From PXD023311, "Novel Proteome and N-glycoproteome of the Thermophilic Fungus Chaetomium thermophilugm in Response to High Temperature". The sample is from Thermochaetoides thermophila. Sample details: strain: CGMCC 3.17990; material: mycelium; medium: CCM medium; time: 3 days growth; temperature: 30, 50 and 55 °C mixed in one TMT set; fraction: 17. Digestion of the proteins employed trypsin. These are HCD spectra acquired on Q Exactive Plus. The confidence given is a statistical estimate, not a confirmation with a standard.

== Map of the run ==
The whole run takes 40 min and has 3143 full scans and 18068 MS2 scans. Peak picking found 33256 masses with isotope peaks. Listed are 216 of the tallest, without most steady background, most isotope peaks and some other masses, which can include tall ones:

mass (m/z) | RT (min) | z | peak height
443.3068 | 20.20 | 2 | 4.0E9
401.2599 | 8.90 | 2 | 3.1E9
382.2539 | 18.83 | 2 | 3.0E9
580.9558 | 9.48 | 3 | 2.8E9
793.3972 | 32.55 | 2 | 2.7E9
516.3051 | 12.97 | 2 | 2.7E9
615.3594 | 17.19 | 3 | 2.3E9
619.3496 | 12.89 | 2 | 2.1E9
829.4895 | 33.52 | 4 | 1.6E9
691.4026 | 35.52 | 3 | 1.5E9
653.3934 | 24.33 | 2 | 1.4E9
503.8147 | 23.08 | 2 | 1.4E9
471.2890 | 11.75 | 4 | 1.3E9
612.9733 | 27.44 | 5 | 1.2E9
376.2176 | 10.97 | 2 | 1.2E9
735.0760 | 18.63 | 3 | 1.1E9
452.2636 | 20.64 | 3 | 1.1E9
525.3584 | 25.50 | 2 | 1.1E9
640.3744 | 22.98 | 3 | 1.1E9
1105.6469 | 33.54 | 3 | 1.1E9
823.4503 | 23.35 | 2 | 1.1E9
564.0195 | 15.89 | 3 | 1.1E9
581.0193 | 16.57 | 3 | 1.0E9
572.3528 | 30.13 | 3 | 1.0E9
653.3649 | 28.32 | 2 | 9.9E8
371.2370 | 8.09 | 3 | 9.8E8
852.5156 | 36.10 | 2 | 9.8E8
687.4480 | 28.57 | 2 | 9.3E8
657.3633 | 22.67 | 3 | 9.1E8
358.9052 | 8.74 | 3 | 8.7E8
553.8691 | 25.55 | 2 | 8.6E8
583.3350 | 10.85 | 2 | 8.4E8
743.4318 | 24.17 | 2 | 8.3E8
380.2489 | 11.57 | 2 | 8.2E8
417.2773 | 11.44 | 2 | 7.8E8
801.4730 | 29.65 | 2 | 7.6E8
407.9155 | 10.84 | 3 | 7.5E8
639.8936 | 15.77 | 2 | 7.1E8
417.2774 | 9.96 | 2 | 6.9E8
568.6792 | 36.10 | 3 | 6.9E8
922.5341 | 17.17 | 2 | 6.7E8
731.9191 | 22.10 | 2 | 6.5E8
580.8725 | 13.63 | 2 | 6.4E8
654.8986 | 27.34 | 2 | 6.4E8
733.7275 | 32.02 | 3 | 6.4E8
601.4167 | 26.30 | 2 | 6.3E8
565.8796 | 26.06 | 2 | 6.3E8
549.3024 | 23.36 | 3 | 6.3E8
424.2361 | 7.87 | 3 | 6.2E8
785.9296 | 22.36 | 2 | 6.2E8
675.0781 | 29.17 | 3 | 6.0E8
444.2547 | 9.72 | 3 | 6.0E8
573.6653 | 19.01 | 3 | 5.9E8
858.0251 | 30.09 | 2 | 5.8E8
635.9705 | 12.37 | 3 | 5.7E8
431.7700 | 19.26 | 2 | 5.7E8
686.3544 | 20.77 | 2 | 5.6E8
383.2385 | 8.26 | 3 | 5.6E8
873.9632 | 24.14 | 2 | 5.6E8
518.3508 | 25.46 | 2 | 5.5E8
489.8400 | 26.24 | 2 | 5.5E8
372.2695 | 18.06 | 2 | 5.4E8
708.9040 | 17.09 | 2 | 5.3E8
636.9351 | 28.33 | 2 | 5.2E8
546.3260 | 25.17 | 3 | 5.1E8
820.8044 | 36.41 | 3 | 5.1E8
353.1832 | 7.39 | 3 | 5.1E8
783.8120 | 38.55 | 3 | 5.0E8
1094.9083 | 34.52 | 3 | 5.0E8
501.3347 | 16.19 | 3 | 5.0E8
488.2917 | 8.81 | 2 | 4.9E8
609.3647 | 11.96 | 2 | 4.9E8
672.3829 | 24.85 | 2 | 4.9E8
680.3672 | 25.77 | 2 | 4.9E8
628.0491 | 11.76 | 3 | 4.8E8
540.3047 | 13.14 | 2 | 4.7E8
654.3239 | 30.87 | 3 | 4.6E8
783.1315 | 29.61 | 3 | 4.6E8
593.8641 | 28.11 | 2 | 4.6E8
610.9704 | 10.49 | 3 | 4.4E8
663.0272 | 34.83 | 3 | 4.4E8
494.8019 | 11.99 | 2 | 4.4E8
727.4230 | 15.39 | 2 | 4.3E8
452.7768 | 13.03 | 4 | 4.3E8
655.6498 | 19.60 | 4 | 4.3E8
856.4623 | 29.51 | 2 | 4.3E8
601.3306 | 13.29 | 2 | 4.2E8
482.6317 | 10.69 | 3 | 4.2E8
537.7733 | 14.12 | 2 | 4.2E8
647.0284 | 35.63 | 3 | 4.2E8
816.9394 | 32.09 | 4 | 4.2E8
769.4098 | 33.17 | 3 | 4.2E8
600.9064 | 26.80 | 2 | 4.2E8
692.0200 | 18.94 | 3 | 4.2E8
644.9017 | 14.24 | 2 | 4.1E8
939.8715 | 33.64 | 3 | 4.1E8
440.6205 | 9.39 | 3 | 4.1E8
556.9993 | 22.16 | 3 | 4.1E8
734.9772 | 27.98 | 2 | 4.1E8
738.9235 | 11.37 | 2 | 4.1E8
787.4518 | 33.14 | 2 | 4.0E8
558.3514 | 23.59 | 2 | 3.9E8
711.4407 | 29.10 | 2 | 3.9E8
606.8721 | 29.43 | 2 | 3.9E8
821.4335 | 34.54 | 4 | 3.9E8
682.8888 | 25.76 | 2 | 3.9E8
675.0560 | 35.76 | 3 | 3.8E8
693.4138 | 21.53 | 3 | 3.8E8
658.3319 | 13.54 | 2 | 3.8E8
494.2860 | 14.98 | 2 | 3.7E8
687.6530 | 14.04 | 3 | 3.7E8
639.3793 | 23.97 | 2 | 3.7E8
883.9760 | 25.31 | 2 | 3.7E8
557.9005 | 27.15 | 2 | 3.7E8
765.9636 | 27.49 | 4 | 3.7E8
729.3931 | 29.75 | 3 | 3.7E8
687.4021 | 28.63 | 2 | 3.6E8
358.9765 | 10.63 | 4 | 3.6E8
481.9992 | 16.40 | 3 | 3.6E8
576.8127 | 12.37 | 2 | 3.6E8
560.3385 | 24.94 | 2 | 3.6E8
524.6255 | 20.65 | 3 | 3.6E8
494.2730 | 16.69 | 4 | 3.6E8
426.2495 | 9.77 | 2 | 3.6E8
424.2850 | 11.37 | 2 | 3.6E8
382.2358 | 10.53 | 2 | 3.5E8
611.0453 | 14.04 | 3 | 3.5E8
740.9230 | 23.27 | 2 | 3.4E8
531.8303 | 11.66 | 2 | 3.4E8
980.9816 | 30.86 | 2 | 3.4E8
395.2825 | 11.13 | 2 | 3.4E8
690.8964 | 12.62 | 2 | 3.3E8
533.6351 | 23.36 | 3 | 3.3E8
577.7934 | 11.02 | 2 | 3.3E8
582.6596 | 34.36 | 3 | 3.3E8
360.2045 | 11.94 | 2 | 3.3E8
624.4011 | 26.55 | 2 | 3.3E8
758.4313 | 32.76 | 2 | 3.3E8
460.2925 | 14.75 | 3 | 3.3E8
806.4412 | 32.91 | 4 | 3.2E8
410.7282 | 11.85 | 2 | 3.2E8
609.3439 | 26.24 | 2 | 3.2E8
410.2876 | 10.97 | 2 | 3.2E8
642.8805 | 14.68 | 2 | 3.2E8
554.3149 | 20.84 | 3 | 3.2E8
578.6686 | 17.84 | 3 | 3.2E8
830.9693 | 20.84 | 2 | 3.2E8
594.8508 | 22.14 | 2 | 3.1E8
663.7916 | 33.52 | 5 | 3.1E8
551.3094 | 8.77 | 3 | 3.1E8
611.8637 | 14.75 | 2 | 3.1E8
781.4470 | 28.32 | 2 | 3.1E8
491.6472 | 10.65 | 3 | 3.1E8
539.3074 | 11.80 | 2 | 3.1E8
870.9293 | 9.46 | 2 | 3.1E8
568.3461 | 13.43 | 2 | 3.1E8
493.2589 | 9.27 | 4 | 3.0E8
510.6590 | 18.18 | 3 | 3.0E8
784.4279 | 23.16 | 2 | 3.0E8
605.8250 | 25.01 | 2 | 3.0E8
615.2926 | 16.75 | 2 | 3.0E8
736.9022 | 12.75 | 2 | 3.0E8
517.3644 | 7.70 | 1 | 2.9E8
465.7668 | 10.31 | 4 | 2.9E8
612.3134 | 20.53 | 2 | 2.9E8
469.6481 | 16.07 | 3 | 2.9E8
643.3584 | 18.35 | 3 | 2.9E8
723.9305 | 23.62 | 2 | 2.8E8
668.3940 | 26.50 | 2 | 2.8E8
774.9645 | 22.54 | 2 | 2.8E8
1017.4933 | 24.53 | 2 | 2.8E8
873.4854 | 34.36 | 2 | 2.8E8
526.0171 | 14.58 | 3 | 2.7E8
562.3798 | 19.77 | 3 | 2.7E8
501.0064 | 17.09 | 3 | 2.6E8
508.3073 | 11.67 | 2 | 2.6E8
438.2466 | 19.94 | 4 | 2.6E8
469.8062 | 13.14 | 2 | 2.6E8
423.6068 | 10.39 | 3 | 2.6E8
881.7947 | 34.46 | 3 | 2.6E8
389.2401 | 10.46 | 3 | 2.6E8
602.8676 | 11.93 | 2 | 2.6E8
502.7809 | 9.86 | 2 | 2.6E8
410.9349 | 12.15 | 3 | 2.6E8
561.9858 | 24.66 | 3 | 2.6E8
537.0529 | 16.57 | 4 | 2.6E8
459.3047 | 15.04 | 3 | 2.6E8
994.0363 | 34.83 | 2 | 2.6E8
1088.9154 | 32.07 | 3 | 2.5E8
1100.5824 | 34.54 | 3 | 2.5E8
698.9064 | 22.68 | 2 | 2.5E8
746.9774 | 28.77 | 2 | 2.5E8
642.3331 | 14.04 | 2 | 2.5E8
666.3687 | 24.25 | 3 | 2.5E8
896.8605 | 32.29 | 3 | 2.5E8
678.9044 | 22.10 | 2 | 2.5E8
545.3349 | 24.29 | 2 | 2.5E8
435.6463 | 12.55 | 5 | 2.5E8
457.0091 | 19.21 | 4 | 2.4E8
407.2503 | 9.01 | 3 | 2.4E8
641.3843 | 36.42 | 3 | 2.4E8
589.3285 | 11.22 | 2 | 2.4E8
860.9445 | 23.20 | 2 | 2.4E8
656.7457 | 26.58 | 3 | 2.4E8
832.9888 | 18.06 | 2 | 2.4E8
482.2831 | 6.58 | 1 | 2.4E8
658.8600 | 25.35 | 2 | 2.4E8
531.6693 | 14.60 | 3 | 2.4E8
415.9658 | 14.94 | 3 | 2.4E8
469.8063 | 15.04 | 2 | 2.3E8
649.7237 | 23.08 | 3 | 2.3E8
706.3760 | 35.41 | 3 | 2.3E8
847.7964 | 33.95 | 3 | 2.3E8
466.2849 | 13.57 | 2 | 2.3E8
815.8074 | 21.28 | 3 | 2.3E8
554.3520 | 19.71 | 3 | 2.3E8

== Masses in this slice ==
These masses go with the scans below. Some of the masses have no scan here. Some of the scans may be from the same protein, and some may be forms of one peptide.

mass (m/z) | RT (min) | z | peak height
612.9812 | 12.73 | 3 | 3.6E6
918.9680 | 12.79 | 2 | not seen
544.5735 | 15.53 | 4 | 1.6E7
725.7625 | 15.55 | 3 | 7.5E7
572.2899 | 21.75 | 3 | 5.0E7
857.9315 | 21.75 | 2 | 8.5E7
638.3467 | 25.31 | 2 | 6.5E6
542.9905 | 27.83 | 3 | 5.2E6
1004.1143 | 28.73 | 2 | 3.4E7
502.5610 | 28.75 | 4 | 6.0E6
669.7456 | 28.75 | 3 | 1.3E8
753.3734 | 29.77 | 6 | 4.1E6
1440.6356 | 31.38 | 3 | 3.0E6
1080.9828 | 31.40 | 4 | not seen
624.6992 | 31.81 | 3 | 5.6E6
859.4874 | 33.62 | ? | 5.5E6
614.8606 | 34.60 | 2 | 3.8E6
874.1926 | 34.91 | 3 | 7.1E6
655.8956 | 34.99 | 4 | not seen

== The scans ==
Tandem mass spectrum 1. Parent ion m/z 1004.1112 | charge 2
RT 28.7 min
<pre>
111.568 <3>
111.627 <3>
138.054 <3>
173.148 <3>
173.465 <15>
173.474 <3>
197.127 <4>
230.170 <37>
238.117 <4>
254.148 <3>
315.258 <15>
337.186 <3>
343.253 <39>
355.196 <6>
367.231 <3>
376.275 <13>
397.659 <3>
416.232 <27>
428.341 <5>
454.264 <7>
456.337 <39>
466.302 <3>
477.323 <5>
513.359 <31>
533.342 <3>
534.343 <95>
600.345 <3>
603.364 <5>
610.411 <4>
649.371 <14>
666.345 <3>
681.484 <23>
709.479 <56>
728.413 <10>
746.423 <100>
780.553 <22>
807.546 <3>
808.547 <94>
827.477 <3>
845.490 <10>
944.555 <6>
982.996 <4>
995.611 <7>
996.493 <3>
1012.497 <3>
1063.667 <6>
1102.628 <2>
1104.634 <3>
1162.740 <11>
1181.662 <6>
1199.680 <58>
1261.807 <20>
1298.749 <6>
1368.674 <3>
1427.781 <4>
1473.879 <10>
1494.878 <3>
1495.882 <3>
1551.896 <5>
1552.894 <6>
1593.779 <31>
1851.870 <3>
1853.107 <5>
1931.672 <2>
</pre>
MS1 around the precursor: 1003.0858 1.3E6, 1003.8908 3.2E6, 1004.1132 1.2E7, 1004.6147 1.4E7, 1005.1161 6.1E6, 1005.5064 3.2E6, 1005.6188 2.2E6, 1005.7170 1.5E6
Sequence: (+229.16)-LLGPVVPGTVVPN(+0.98)GTK(+229.16)
Posterior probability: 0.99
From: 2-methylcitrate dehydratase-like protein (CTHT_0013170, G0S1D1, Chaetomium thermophilum)
Ion assignments:
y5: 746.423
y3: 534.343
b6: 808.547
y10: 1199.680
b5: 709.479
b1: 343.253
b2: 456.337
cleaved tag: 230.170
b3: 513.359
a5: 681.484
a6: 780.553
b11: 1261.807
a1: 315.258
y4: 649.371
y1: 376.275
b10: 1162.740
b13: 1473.879
y6: 845.490
y5-H2O: 728.413
internal-PGTVV: 454.264
y11: 1298.749
y10-H2O: 1181.662
y14 isotope: 1552.894
b9: 1063.667
internal-VPGT: 355.196
y7: 944.555
y2: 477.323
y14: 1551.896
a2: 428.341
internal-PV: 197.127
b4: 610.411
y13 isotope: 1495.882
y13: 1494.878
internal-GPV: 254.148
y6-H2O: 827.477
y10++: 600.345
internal-LGPV: 367.231
y9: 1102.628

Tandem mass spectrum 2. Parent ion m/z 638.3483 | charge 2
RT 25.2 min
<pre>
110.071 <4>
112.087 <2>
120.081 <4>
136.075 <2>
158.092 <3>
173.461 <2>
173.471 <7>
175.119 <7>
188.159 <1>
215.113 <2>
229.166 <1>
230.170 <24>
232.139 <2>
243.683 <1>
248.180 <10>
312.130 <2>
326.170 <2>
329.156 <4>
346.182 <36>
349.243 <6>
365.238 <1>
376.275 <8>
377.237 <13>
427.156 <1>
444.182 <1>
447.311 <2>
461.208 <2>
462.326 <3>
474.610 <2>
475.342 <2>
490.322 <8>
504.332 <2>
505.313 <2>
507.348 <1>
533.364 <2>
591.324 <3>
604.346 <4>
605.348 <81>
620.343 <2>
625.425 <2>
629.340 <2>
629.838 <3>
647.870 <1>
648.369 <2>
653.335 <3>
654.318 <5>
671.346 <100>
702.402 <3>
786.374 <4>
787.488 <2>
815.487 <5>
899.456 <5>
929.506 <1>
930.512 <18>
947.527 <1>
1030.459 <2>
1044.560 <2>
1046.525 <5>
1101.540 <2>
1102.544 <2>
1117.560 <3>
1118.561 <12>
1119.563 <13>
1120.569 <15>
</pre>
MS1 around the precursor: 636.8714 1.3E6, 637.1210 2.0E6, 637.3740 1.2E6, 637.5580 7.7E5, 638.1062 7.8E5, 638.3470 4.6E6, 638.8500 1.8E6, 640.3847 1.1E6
Sequence: (+229.16)-FIDPLDNGR
Posterior probability: 0.99
From: Terpene synthase (CTHT_0041090, G0SA58, Chaetomium thermophilum)
Ion assignments:
y6: 671.346
b3: 605.348
y3: 346.182
cleaved tag: 230.170
b6: 930.512
b1: 377.237
b2: 490.322
y1: 175.119
a1: 349.243
y6-NH3: 654.318
y8: 899.456
b5: 815.487
y3-NH3: 329.156
y7: 786.374
imm(F): 120.081
y1-NH3: 158.092
b4: 702.402
y6-H2O: 653.335
a2: 462.326
parent-NH3++: 629.838
parent-H2O++: 629.340
internal-IDP: 326.170
y2-NH3: 215.113
a5: 787.488
b7: 1044.560
y2: 232.139
imm(R-NH3): 112.087
y4: 461.208
y4-NH3: 444.182

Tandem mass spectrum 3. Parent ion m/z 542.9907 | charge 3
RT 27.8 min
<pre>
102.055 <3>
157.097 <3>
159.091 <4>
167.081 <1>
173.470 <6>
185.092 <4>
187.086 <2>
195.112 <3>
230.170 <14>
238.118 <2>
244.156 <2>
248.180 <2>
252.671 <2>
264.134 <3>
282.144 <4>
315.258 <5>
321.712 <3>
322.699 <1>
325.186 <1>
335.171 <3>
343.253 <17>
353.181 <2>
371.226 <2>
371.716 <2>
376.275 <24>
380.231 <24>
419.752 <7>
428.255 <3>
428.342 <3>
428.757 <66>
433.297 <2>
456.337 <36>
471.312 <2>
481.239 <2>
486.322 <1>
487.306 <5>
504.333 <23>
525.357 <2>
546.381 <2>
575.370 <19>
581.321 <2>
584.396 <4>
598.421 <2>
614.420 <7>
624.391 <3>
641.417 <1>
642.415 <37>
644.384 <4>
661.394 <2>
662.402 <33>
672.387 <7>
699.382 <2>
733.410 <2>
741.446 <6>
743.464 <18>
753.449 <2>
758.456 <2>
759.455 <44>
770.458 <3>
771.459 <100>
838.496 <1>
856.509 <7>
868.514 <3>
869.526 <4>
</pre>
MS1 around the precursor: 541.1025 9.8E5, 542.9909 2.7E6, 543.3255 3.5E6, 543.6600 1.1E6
Sequence: (+229.16)-LLWEPPSAQK(+229.16)
Posterior probability: 0.99
From: Putative WD repeat protein (CTHT_0047760, G0SAT9, Chaetomium thermophilum)
Ion assignments:
b4: 771.459
y6++: 428.757
y5: 759.455
b3: 642.415
b2: 456.337
y4: 662.402
y5++: 380.231
y1: 376.275
y2: 504.333
y3: 575.370
a4: 743.464
b1: 343.253
cleaved tag: 230.170
y6: 856.509
a3: 614.420
y6-H2O++: 419.752
y5-H2O: 741.446
y2-NH3: 487.306
a1: 315.258
internal-PPS: 282.144
imm(W): 159.091
internal-PS: 185.092
internal-PPS-H2O: 264.134
internal-PP: 195.112
b5: 868.514
imm(E): 102.055
a2: 428.342
internal-PS-CO: 157.097
internal-PPSA: 353.181
y5-H2O++: 371.226
internal-PPSAQ: 481.239
y5-NH3++: 371.716
b4-H2O: 753.449
y2++: 252.671
y2-NH3++: 244.156
y2-H2O: 486.322
internal-PS-H2O: 167.081
y6-H2O: 838.496
y4-H2O++: 322.699

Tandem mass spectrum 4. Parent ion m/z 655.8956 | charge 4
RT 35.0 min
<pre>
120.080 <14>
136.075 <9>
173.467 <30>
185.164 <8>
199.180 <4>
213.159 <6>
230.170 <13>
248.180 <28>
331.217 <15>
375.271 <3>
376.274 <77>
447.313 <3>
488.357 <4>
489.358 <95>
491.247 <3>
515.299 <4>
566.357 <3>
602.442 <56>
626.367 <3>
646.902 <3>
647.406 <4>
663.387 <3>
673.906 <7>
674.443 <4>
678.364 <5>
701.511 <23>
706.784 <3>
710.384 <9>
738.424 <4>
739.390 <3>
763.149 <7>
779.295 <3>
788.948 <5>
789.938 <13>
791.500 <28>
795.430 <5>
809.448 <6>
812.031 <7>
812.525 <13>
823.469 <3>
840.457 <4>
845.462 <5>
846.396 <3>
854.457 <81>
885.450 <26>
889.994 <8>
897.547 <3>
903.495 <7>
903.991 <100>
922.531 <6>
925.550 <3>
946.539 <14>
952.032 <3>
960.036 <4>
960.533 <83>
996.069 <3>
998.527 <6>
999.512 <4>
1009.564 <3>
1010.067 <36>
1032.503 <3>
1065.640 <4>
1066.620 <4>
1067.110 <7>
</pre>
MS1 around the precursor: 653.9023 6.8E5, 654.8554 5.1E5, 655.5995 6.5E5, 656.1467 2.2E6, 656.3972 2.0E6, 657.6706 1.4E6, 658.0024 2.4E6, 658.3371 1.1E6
Sequence: (+229.16)-TPPTGSDIPVRLDEVLVLLK(+229.16)
Posterior probability: 0.99
From: Cyclin-D1-binding protein 1-like N-terminal domain-containing protein (CTHT_0046410, G0S9M3, Chaetomium thermophilum)
Ion assignments:
b15++: 903.991
y2: 489.358
b16++: 960.533
b14++: 854.457
y1: 376.274
y3: 602.442
b17++: 1010.067
b7: 885.450
y4: 701.511
b1: 331.217
b13++: 789.938
cleaved tag: 230.170
internal-PVRLDE: 710.384
internal-VL-CO: 185.164
b8: 998.527
internal-VL: 213.159
b4: 626.367

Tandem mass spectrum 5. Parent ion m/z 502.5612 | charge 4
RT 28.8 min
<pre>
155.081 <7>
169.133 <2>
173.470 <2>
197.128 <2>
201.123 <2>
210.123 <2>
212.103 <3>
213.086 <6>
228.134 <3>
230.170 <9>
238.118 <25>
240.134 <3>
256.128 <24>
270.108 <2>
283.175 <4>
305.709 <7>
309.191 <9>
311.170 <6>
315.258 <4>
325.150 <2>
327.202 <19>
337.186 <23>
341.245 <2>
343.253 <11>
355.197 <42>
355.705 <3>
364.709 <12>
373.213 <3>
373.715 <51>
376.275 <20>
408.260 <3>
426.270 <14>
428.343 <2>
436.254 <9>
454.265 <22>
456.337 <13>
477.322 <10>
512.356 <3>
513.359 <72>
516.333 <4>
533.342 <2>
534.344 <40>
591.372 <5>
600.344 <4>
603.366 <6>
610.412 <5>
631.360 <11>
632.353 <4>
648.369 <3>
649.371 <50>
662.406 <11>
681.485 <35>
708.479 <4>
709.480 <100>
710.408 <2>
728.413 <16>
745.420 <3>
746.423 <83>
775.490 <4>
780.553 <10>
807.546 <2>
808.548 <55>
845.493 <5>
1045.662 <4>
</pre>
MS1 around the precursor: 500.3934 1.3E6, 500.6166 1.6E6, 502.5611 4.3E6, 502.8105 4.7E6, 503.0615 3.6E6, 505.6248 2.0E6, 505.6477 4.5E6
The same neutral mass as scan 1, in a different charge state and at about the same time. Recurring here: that scan's b6, y1, y2, y3, y4, y5, y6 and y10++.
Sequence: (+229.16)-LLGPVVPGTVVPN(+0.98)GTK(+229.16)
Posterior probability: 0.99
From: 2-methylcitrate dehydratase-like protein (CTHT_0013170, G0S1D1, Chaetomium thermophilum)
Ion assignments:
b5: 709.480
y5: 746.423
b3: 513.359
b6: 808.548
y5++: 373.715
y4: 649.371
internal-VPGT: 355.197
y3: 534.344
a5: 681.485
internal-PGT-H2O: 238.118
internal-PGT: 256.128
internal-PGTVV: 454.265
y1: 376.275
y5-H2O: 728.413
b2: 456.337
y5-H2O++: 364.709
y4-H2O: 631.360
b1: 343.253
a6: 780.553
y2: 477.322
cleaved tag: 230.170
internal-GP: 155.081
internal-PN(+0.98): 213.086
b4: 610.412
y6: 845.493
y3-H2O: 516.333
a1: 315.258
y10++: 600.344
b9-H2O: 1045.662
internal-TV: 201.123
internal-PN(+0.98)G: 270.108
internal-PV-CO: 169.133
internal-PV: 197.128
a2: 428.343

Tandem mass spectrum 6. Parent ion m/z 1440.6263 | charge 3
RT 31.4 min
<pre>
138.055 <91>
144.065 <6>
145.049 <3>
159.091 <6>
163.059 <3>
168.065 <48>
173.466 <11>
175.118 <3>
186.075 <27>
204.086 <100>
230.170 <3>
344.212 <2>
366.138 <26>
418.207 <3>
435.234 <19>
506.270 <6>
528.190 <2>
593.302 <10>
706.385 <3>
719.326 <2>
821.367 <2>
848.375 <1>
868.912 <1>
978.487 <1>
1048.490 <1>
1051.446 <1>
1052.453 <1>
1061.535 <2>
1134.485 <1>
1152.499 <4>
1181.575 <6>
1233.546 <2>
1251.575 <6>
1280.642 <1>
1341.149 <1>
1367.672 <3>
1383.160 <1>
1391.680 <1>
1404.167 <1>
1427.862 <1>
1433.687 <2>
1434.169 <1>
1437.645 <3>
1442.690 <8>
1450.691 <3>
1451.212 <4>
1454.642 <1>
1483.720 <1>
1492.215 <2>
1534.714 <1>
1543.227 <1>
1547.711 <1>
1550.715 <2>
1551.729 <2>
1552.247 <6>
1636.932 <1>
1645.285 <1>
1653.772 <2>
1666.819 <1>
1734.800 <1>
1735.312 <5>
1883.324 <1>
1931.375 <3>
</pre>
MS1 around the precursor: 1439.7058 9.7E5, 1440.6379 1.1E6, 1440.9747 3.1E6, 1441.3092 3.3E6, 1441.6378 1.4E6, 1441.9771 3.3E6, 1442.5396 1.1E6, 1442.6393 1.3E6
Sequence: (+229.16)-NNC(+57.02)TETVWLWSVGTNISAPYR plus an N-glycan near 1623 Da; its composition is open
Posterior probability: 0.90
From: Bys1 family protein (CTHT_0027570, G0S763, Chaetomium thermophilum)
Ion assignments:
HexNAc oxonium: 204.086
HexNAc fragment oxonium: 138.055
HexNAc-2H2O oxonium: 168.065
HexNAc-H2O oxonium: 186.075
HexHexNAc oxonium: 366.138
y3: 435.234
y5: 593.302
HexNAc fragment oxonium: 144.065
y4: 506.270
Y2++: 1552.247
imm(W): 159.091
Y1++: 1450.691
y1: 175.118
y3-NH3: 418.207
y6: 706.385
cleaved tag: 230.170
Hex2HexNAc oxonium: 528.190
b1: 344.212
b4: 719.326
b7: 1048.490
b5: 848.375

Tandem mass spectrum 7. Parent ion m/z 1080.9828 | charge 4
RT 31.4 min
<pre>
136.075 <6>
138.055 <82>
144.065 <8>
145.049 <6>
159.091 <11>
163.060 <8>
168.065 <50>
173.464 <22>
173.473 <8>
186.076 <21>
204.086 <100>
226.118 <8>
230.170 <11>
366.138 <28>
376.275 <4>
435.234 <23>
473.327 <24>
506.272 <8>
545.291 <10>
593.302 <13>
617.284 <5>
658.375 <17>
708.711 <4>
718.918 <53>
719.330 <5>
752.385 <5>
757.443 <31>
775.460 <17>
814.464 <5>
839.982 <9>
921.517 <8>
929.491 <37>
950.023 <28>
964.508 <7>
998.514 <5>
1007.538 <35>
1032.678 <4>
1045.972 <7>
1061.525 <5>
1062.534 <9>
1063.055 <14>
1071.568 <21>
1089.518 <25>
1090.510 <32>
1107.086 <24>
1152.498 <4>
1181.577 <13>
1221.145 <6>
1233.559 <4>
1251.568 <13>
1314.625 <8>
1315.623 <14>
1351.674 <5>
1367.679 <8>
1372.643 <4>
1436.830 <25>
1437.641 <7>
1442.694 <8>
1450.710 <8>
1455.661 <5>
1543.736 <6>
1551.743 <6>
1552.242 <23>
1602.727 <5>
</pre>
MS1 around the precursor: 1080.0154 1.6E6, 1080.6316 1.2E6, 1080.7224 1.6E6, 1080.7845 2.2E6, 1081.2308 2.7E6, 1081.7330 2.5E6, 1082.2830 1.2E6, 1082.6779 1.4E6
Sequence: none found

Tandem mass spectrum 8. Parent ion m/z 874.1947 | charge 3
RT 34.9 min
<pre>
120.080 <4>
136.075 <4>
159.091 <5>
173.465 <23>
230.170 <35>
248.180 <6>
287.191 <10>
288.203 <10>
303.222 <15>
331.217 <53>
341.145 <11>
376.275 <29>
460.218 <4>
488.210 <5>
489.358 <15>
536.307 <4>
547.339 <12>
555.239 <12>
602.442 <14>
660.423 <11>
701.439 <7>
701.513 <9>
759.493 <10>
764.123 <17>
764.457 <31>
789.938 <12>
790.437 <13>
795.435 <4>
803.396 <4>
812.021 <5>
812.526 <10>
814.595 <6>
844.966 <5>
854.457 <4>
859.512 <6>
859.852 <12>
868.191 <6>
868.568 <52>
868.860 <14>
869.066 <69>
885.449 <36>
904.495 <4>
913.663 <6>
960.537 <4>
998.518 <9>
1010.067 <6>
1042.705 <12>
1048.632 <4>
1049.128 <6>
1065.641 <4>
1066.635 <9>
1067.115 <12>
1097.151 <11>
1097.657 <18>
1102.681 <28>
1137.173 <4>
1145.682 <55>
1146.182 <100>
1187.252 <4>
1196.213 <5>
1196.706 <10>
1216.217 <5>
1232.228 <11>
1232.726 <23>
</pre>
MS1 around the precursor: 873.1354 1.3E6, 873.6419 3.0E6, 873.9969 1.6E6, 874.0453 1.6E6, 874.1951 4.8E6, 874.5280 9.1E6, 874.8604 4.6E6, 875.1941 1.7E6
Same neutral mass as scan 4, in a different charge state and at about the same time. The peaks in common include that scan's b13++, b14++, b16++, b17++, y1, y2, y3 and y4.
Sequence: (+229.16)-TPPTGSDIPVRLDEVLVLLK(+229.16)
Posterior probability: 0.99
From: Cyclin-D1-binding protein 1-like N-terminal domain-containing protein (CTHT_0046410, G0S9M3, Chaetomium thermophilum)
Ion assignments:
y19++ isotope: 1146.182
y13++ isotope: 869.066
y19++: 1145.682
b1: 331.217
y13++: 868.568
b7: 885.449
cleaved tag: 230.170
y19+++ isotope: 764.457
y1: 376.275
y18++ isotope: 1097.657
y19+++: 764.123
y2: 489.358
a1: 303.222
y3: 602.442
b13++ isotope: 790.437
b13++: 789.938
internal-PPTGSD: 555.239
y7: 1042.705
y18++: 1097.151
y12++ isotope: 812.526
y4: 701.513
y5: 814.595
y17++ isotope: 1049.128
y6: 913.663
b17++: 1010.067
parent-H2O+++: 868.191
y12++: 812.021
b14++: 854.457
y19-NH3++: 1137.173
y17++: 1048.632
b16++: 960.537

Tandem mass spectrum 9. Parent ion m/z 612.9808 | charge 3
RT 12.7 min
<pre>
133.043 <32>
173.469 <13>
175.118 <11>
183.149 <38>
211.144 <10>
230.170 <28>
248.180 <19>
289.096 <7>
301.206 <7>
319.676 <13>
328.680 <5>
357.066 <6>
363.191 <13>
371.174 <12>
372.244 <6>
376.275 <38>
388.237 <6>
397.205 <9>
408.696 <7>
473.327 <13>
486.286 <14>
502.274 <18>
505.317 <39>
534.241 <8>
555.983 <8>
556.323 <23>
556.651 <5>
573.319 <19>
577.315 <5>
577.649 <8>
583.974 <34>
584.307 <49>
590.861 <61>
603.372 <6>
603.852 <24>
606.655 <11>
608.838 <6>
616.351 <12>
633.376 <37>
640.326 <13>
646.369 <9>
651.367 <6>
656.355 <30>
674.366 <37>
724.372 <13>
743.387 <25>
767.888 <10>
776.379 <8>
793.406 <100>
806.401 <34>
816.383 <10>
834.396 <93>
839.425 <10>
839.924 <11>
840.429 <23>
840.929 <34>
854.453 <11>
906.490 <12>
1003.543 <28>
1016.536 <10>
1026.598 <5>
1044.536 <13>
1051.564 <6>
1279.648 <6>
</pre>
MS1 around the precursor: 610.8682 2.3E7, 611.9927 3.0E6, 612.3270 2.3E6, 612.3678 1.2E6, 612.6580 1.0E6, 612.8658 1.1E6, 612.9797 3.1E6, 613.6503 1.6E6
Sequence: (+229.16)-AANSTC(+57.02)PIC(+57.02)QEK(+229.16)
Posterior probability: 0.99
From: CID domain-containing protein (CTHT_0008420, G0S018, Chaetomium thermophilum)
Ion assignments:
y4: 793.406
b6: 834.396
y2: 505.317
internal-PI-CO: 183.149
y1: 376.275
b5: 674.366
y3: 633.376
a6: 806.401
imm(C(cam)): 133.043
b5-H2O: 656.355
y6: 1003.543
cleaved tag: 230.170
b4: 573.319
y6++: 502.274
b3: 486.286
b8: 1044.536
internal-C(+57.02)PI: 371.174
y3-NH3: 616.351
y5: 906.490
internal-PI: 211.144
a8: 1016.536
b6-H2O: 816.383
y4++: 397.205
a5: 646.369
y4-NH3: 776.379
b1: 301.206
internal-C(+57.02)Q: 289.096
b2: 372.244

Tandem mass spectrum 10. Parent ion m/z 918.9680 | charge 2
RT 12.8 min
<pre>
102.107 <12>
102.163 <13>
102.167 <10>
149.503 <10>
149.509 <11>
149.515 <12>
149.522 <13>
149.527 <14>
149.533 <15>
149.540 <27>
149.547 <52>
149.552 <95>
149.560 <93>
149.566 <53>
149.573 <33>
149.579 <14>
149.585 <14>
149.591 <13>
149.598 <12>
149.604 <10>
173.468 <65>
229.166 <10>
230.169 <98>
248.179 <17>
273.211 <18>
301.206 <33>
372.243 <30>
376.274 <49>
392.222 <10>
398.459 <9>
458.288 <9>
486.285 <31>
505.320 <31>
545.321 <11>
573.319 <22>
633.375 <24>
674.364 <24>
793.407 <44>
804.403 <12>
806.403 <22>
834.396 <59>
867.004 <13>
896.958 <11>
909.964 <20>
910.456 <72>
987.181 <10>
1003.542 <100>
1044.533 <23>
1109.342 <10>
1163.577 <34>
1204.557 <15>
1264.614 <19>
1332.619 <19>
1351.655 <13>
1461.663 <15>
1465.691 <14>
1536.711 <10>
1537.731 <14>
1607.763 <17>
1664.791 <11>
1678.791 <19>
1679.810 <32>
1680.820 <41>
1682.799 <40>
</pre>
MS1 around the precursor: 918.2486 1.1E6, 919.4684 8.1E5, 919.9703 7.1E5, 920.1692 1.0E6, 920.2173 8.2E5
Same neutral mass as scan 9, at another charge and at about the same time. Recurring here: scan 9's b5, b6, b8, y1, y2, y3, y4 and y6.
Sequence: (+229.16)-AANSTC(+57.02)PIC(+57.02)QEK(+229.16)
Posterior probability: 0.99
From: CID domain-containing protein (CTHT_0008420, G0S018, Chaetomium thermophilum)
Ion assignments:
y6: 1003.542
cleaved tag: 230.169
parent-NH3++: 910.456
b6: 834.396
y1: 376.274
y4: 793.407
y7: 1163.577
b1: 301.206
y2: 505.320
b3: 486.285
b2: 372.243
b5: 674.364
y3: 633.375
b8: 1044.533
b4: 573.319
a6: 806.403
parent-H2O++: 909.964
y8: 1264.614
b10: 1332.619
a1: 273.211
b9: 1204.557
b11: 1461.663
y10: 1465.691
y9: 1351.655
a4: 545.321
y11: 1536.711
a3: 458.288

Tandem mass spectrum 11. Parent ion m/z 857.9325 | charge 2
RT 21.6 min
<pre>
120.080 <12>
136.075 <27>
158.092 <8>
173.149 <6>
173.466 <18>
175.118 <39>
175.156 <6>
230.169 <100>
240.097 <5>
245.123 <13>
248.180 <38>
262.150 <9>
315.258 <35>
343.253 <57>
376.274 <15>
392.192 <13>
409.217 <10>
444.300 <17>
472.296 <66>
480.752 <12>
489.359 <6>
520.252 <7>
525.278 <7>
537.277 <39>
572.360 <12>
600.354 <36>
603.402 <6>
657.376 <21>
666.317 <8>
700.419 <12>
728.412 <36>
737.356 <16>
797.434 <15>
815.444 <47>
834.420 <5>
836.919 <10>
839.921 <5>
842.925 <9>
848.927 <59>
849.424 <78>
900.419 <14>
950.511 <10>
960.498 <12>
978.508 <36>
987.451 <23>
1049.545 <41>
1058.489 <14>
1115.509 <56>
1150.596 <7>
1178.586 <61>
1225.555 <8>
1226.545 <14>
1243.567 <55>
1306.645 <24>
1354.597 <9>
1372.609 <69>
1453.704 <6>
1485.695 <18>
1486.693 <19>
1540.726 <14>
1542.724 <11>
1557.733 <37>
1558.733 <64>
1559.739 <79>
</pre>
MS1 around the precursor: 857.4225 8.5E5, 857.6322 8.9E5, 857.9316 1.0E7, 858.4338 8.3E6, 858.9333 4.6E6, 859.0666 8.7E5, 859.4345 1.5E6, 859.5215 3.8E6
Sequence: (+229.16)-LQ(+0.98)QGASYAEQFSR
Posterior probability: 0.99
From: Bys1 family protein (CTHT_0027570, G0S763, Chaetomium thermophilum)
Ion assignments:
cleaved tag: 230.169
parent-NH3++: 849.424
y12: 1372.609
b2: 472.296
b9: 1178.586
parent-H2O++: 848.927
b1: 343.253
y10: 1115.509
y11: 1243.567
b6: 815.444
b8: 1049.545
y4: 537.277
y1: 175.118
b7: 978.508
b5: 728.412
b3: 600.354
a1: 315.258
imm(Y): 136.075
b10: 1306.645
y8: 987.451
b4: 657.376
a2: 444.300
y6: 737.356
b6-H2O: 797.434
y9: 1058.489
y7: 900.419
y11-NH3: 1226.545
y2-NH3: 245.123
y3-NH3: 392.192
a5: 700.419
a3: 572.360
b7-H2O: 960.498
imm(F): 120.080
a7: 950.511
y3: 409.217
y2: 262.150
y12-H2O: 1354.597
y1-NH3: 158.092
y11-H2O: 1225.555
y5: 666.317
y4-NH3: 520.252
a9: 1150.596
b11: 1453.704

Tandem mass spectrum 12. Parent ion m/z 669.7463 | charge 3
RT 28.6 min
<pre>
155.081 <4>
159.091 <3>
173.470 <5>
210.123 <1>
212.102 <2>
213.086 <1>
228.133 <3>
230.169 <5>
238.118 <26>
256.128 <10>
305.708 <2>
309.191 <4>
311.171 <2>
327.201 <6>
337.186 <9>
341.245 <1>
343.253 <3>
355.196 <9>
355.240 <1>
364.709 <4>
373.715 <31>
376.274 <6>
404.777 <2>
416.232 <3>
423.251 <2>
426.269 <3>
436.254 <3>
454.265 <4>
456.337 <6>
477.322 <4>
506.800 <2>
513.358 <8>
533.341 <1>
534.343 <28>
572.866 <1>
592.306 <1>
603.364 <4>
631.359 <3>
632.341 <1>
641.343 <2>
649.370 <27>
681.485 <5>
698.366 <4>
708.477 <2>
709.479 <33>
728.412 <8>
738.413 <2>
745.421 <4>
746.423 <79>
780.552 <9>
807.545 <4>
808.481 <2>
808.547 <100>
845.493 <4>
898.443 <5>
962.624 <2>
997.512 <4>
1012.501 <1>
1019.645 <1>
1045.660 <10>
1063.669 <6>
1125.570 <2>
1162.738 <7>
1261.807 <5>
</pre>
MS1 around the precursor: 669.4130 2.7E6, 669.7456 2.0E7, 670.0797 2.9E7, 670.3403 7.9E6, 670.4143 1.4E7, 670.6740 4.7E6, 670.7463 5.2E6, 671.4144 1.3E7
The same neutral mass as scan 5, in a different charge state and at about the same time. The peaks in common include that scan's b6, y1, y2, y3, y4, y5, y5++ and y6.
Sequence: (+229.16)-LLGPVVPGTVVPN(+0.98)GTK(+229.16)
Posterior probability: 0.99
From: 2-methylcitrate dehydratase-like protein (CTHT_0013170, G0S1D1, Chaetomium thermophilum)
Ion assignments:
b6: 808.547
y5: 746.423
b5: 709.479
y5++: 373.715
y3: 534.343
y4: 649.370
internal-PGT-H2O: 238.118
b9-H2O: 1045.660
internal-PGT: 256.128
internal-VPGT: 355.196
a6: 780.552
b3: 513.358
y5-H2O: 728.412
b10: 1162.738
b2: 456.337
b9: 1063.669
y1: 376.274
a5: 681.485
cleaved tag: 230.169
b11: 1261.807
y5-H2O++: 364.709
internal-GP: 155.081
y6: 845.493
internal-PGTVV: 454.265
y2: 477.322
b1: 343.253
y4-H2O: 631.359
b8: 962.624
y6++: 423.251
internal-PN(+0.98): 213.086
y4-NH3: 632.341

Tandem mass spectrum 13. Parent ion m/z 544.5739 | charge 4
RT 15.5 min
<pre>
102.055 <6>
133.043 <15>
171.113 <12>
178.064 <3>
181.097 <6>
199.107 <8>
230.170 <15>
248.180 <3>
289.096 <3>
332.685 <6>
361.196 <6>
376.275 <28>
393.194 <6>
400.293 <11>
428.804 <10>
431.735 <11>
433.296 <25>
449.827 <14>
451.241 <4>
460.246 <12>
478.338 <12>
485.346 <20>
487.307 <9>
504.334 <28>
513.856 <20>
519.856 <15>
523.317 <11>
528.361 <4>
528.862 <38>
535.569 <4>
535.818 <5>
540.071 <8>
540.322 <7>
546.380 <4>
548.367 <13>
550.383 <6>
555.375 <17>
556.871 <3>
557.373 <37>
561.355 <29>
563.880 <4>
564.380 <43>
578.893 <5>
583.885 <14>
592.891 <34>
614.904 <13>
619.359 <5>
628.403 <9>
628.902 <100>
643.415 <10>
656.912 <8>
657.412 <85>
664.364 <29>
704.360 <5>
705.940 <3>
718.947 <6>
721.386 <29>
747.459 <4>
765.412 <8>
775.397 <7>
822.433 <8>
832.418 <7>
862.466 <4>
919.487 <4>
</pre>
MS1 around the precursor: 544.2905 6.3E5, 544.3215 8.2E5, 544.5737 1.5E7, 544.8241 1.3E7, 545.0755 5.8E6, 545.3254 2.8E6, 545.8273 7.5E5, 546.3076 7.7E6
Sequence: (+229.16)-K(+229.16)LVVASAE(+57.02)PTC(+57.02)QK(+229.16)
Posterior probability: 0.60
From: Bys1 family protein (CTHT_0027570, G0S763, Chaetomium thermophilum), if the peptide is right
Ion assignments:
b8++: 657.412
b7++: 564.380
b6++: 528.862
y3: 664.364
y2: 504.334
y1: 376.275
b5++: 485.346
b7-H2O++: 555.375
cleaved tag: 230.170
b6-H2O++: 519.856
imm(C(cam)): 133.043
b4++: 449.827
internal-VA: 171.113
y5++: 431.735
b3++: 400.293
y2-NH3: 487.307
y4: 765.412
parent-H2O++++: 540.071
internal-PT: 199.107
parent-NH3++++: 540.322
internal-PT-H2O: 181.097
y3++: 332.685
b10-H2O++: 747.459
y5: 862.466
internal-C(+57.02)Q: 289.096
b9++: 705.940

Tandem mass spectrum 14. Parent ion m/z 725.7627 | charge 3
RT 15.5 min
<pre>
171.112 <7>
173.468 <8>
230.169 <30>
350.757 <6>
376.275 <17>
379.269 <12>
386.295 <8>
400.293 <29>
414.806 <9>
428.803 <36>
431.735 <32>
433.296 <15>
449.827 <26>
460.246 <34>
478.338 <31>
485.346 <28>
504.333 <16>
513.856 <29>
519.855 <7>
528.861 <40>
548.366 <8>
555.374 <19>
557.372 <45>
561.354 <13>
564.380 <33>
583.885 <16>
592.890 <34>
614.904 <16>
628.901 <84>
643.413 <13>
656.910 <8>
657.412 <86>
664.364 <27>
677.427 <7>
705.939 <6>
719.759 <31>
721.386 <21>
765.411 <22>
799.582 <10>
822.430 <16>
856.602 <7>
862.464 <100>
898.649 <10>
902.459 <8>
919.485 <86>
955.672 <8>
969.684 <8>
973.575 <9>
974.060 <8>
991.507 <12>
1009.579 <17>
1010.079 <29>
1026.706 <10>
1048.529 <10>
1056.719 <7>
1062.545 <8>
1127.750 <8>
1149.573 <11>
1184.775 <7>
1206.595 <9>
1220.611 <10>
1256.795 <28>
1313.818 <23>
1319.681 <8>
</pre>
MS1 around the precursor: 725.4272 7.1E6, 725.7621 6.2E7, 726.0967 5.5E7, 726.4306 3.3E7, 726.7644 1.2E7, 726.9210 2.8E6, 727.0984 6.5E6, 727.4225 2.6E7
Sequence: unassigned

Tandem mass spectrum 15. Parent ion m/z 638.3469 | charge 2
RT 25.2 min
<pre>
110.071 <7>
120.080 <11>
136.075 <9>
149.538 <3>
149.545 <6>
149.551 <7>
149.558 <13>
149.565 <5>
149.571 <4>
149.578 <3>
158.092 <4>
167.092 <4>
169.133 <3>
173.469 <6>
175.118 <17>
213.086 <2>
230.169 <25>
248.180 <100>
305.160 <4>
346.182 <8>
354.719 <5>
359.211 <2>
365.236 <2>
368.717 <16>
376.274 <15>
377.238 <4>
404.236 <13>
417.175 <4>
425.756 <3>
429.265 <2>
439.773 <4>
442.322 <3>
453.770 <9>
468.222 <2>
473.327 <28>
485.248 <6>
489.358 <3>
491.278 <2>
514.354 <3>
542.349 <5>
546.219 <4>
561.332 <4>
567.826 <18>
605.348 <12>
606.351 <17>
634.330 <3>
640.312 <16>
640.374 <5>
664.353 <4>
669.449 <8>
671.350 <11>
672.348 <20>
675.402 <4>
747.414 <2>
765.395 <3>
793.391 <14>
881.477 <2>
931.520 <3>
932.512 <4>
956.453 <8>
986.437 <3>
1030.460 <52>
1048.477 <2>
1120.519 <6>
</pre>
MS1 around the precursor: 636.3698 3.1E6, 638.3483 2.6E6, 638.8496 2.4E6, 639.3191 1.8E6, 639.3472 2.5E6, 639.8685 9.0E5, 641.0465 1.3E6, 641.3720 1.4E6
Same precursor as scan 2 and at about the same time. The peaks in common include scan 2's b1, b3, y1, y3 and y6.
Sequence: (+229.16)-FIDPLDNGR
Posterior probability: 0.90
From: Terpene synthase (CTHT_0041090, G0SA58, Chaetomium thermophilum)
Ion assignments:
cleaved tag: 230.169
y1: 175.118
b3: 605.348
y6: 671.350
imm(F): 120.080
y3: 346.182
b1: 377.238
y1-NH3: 158.092

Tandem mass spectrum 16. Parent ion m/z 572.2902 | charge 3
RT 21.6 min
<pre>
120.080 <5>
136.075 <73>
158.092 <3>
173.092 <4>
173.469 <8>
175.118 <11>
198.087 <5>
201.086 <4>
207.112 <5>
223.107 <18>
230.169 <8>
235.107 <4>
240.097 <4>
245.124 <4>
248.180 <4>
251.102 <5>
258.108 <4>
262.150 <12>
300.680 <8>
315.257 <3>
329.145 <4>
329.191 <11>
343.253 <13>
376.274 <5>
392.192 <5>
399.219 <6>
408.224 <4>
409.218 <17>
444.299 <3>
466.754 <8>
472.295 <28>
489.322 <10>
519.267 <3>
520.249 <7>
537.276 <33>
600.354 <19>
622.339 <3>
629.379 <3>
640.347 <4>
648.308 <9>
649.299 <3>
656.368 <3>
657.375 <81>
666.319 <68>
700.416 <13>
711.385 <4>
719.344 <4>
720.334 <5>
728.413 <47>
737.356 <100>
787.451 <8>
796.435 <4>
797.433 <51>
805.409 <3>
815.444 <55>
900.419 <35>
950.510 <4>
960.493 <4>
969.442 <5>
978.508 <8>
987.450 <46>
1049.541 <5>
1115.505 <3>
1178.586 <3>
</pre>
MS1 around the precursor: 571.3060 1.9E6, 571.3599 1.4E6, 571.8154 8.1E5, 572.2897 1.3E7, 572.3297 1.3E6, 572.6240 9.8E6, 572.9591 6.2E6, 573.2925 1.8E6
Same neutral mass as scan 11, at another charge and at about the same time. The peaks in common include that scan's y2, y3, y4, y5, y6, y7, y8 and y10.
Sequence: (+229.16)-LQ(+0.98)QGASYAEQFSR
Posterior probability: 0.99
From: Bys1 family protein (CTHT_0027570, G0S763, Chaetomium thermophilum)
Ion assignments:
y6: 737.356
b4: 657.375
imm(Y): 136.075
y5: 666.319
b6: 815.444
b6-H2O: 797.433
b5: 728.413
y8: 987.450
y7: 900.419
y4: 537.276
b2: 472.295
b3: 600.354
internal-SY-CO: 223.107
y3: 409.218
a5: 700.416
b1: 343.253
y2: 262.150
y1: 175.118
y5-H2O: 648.308
a6: 787.451
cleaved tag: 230.169
b7: 978.508
y4-NH3: 520.249
internal-SY: 251.102
internal-YA-CO: 207.112
y6-NH3: 720.334
y8-H2O: 969.442
y3-NH3: 392.192
imm(F): 120.080
b8: 1049.541
internal-AE: 201.086
internal-YA: 235.107
a7: 950.510
internal-AEQ: 329.145
b4-NH3: 640.347
b7-H2O: 960.493
internal-AE-CO: 173.092
b5-NH3: 711.385
y2-NH3: 245.124
y6-H2O: 719.344
internal-Q(+0.98)Q: 258.108
a1: 315.257
y10: 1115.505
y4-H2O: 519.267
a4: 629.379
y1-NH3: 158.092
a2: 444.299
b9: 1178.586

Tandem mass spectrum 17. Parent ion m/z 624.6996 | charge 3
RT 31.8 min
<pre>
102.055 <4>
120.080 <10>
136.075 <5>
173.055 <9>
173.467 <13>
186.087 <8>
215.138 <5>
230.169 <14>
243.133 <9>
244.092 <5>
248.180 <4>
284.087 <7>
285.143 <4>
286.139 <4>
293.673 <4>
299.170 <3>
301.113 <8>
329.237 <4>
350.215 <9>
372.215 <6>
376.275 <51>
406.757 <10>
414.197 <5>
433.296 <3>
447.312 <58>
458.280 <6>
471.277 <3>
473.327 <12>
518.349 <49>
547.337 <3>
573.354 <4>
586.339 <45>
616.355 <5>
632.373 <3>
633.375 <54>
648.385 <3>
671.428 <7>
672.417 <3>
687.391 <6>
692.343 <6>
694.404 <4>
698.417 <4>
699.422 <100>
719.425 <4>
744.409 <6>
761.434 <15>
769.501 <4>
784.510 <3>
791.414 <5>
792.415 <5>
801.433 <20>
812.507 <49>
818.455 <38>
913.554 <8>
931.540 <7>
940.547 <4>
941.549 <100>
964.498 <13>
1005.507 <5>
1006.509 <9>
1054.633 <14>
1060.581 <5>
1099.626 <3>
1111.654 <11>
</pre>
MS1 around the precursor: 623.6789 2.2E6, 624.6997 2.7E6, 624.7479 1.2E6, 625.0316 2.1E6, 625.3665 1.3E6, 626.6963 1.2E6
Sequence: (+229.16)-VQ(+0.98)QLIELGQDAAK(+229.16)
Posterior probability: 0.95
From: 2-methylcitrate dehydratase-like protein (CTHT_0013170, G0S1D1, Chaetomium thermophilum)
Ion assignments:
b6: 941.549
b4: 699.422
y2: 447.312
y4: 633.375
y1: 376.275
y3: 518.349
b5: 812.507
b3: 586.339
y6: 818.455
y6-NH3: 801.433
y5: 761.434
b7: 1054.633
cleaved tag: 230.169
b8: 1111.654
internal-IE: 243.133
a6: 913.554
internal-GQD: 301.113
internal-GQ: 186.087
y7: 931.540
a4: 671.428
y5-H2O++: 372.215
y5-NH3: 744.409
b2: 458.280
internal-QD: 244.092
y8: 1060.581
y4-NH3: 616.355
internal-LGQD: 414.197
internal-IE-CO: 215.138
b1: 329.237
imm(E): 102.055
internal-LGQ: 299.170
a5: 784.510

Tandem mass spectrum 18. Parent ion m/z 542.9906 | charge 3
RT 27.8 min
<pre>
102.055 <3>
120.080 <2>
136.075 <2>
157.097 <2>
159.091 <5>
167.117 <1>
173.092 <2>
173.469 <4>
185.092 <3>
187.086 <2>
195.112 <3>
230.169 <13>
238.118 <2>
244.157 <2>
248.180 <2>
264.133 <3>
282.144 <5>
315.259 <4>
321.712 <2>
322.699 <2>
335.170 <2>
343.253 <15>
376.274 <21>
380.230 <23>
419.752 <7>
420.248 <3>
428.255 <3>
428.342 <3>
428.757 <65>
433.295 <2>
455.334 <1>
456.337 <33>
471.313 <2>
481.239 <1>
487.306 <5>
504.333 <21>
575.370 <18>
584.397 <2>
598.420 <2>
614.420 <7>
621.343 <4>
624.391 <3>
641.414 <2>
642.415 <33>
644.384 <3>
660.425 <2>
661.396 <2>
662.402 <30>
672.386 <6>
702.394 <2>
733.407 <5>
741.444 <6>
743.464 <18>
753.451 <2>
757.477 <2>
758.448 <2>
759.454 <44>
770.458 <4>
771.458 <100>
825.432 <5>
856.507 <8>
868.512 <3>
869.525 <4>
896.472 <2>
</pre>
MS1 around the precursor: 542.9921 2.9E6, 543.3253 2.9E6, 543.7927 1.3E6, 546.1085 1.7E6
The same precursor as scan 3 and at about the same time. Recurring here: scan 3's y1, y2, y3, y4, y5, y5++, y6 and y6++.
Sequence: (+229.16)-LLWEPPSAQK(+229.16)
Posterior probability: 0.99
From: Putative WD repeat protein (CTHT_0047760, G0SAT9, Chaetomium thermophilum)
Ion assignments:
b4: 771.458
y6++: 428.757
y5: 759.454
b3: 642.415
b2: 456.337
y4: 662.402
y5++: 380.230
y2: 504.333
y1: 376.274
a4: 743.464
y3: 575.370
b1: 343.253
cleaved tag: 230.169
y6: 856.507
a3: 614.420
y6-H2O++: 419.752
y5-H2O: 741.444
imm(W): 159.091
y2-NH3: 487.306
internal-PPS: 282.144
a1: 315.259
internal-PPS-H2O: 264.133
internal-PS: 185.092
a2: 428.342
internal-PP: 195.112
y6-NH3++: 420.248
imm(E): 102.055
b5: 868.512
b4-H2O: 753.451
y2-NH3++: 244.157
internal-PS-CO: 157.097
y4-H2O++: 322.699
internal-PPSAQ: 481.239
internal-PP-CO: 167.117

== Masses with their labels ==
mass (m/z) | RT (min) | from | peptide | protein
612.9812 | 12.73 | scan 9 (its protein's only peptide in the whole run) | (+229.16)-AANSTC(+57.02)PIC(+57.02)QEK(+229.16) | CID domain-containing protein (G0S018) (rests on one peptide)
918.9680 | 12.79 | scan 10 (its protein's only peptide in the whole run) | (+229.16)-AANSTC(+57.02)PIC(+57.02)QEK(+229.16) | CID domain-containing protein (G0S018) (rests on one peptide)
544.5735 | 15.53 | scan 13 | (+229.16)-K(+229.16)LVVASAE(+57.02)PTC(+57.02)QK(+229.16) (uncertain) | Bys1 family protein (G0S763), if the peptide is right
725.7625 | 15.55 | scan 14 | unknown | -
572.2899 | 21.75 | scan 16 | (+229.16)-LQ(+0.98)QGASYAEQFSR | Bys1 family protein (G0S763)
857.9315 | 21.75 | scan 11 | (+229.16)-LQ(+0.98)QGASYAEQFSR | Bys1 family protein (G0S763)
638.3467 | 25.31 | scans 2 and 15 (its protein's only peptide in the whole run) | (+229.16)-FIDPLDNGR | Terpene synthase (G0SA58) (rests on one peptide)
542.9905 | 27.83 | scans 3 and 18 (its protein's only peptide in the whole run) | (+229.16)-LLWEPPSAQK(+229.16) | Putative WD repeat protein (G0SAT9) (rests on one peptide)
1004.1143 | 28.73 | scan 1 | (+229.16)-LLGPVVPGTVVPN(+0.98)GTK(+229.16) | 2-methylcitrate dehydratase-like protein (G0S1D1)
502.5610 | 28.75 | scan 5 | (+229.16)-LLGPVVPGTVVPN(+0.98)GTK(+229.16) | 2-methylcitrate dehydratase-like protein (G0S1D1)
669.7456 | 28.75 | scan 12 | (+229.16)-LLGPVVPGTVVPN(+0.98)GTK(+229.16) | 2-methylcitrate dehydratase-like protein (G0S1D1)
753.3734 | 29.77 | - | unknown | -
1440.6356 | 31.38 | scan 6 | (+229.16)-NNC(+57.02)TETVWLWSVGTNISAPYR with an N-glycan of about 1623 Da, composition not settled | Bys1 family protein (G0S763)
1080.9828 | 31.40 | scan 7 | unknown | -
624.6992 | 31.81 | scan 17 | (+229.16)-VQ(+0.98)QLIELGQDAAK(+229.16) | 2-methylcitrate dehydratase-like protein (G0S1D1)
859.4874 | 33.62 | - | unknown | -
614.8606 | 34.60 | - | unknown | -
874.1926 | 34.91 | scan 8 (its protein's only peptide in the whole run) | (+229.16)-TPPTGSDIPVRLDEVLVLLK(+229.16) | Cyclin-D1-binding protein 1-like N-terminal domain-containing protein (G0S9M3) (rests on one peptide)
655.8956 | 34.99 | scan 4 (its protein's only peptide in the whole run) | (+229.16)-TPPTGSDIPVRLDEVLVLLK(+229.16) | Cyclin-D1-binding protein 1-like N-terminal domain-containing protein (G0S9M3) (rests on one peptide)

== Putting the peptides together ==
- Scans 1, 5, 12 and 17: 2 peptides of 2-methylcitrate dehydratase-like protein (CTHT_0013170, G0S1D1, Chaetomium thermophilum). These scans cover residues 129-144 and 532-544 of its 566 residues.
- Scans 6, 11 and 16: 2 peptides of Bys1 family protein (CTHT_0027570, G0S763, Chaetomium thermophilum). These scans cover residues 27-60 of its 155 residues. Scan 13 may belong here too.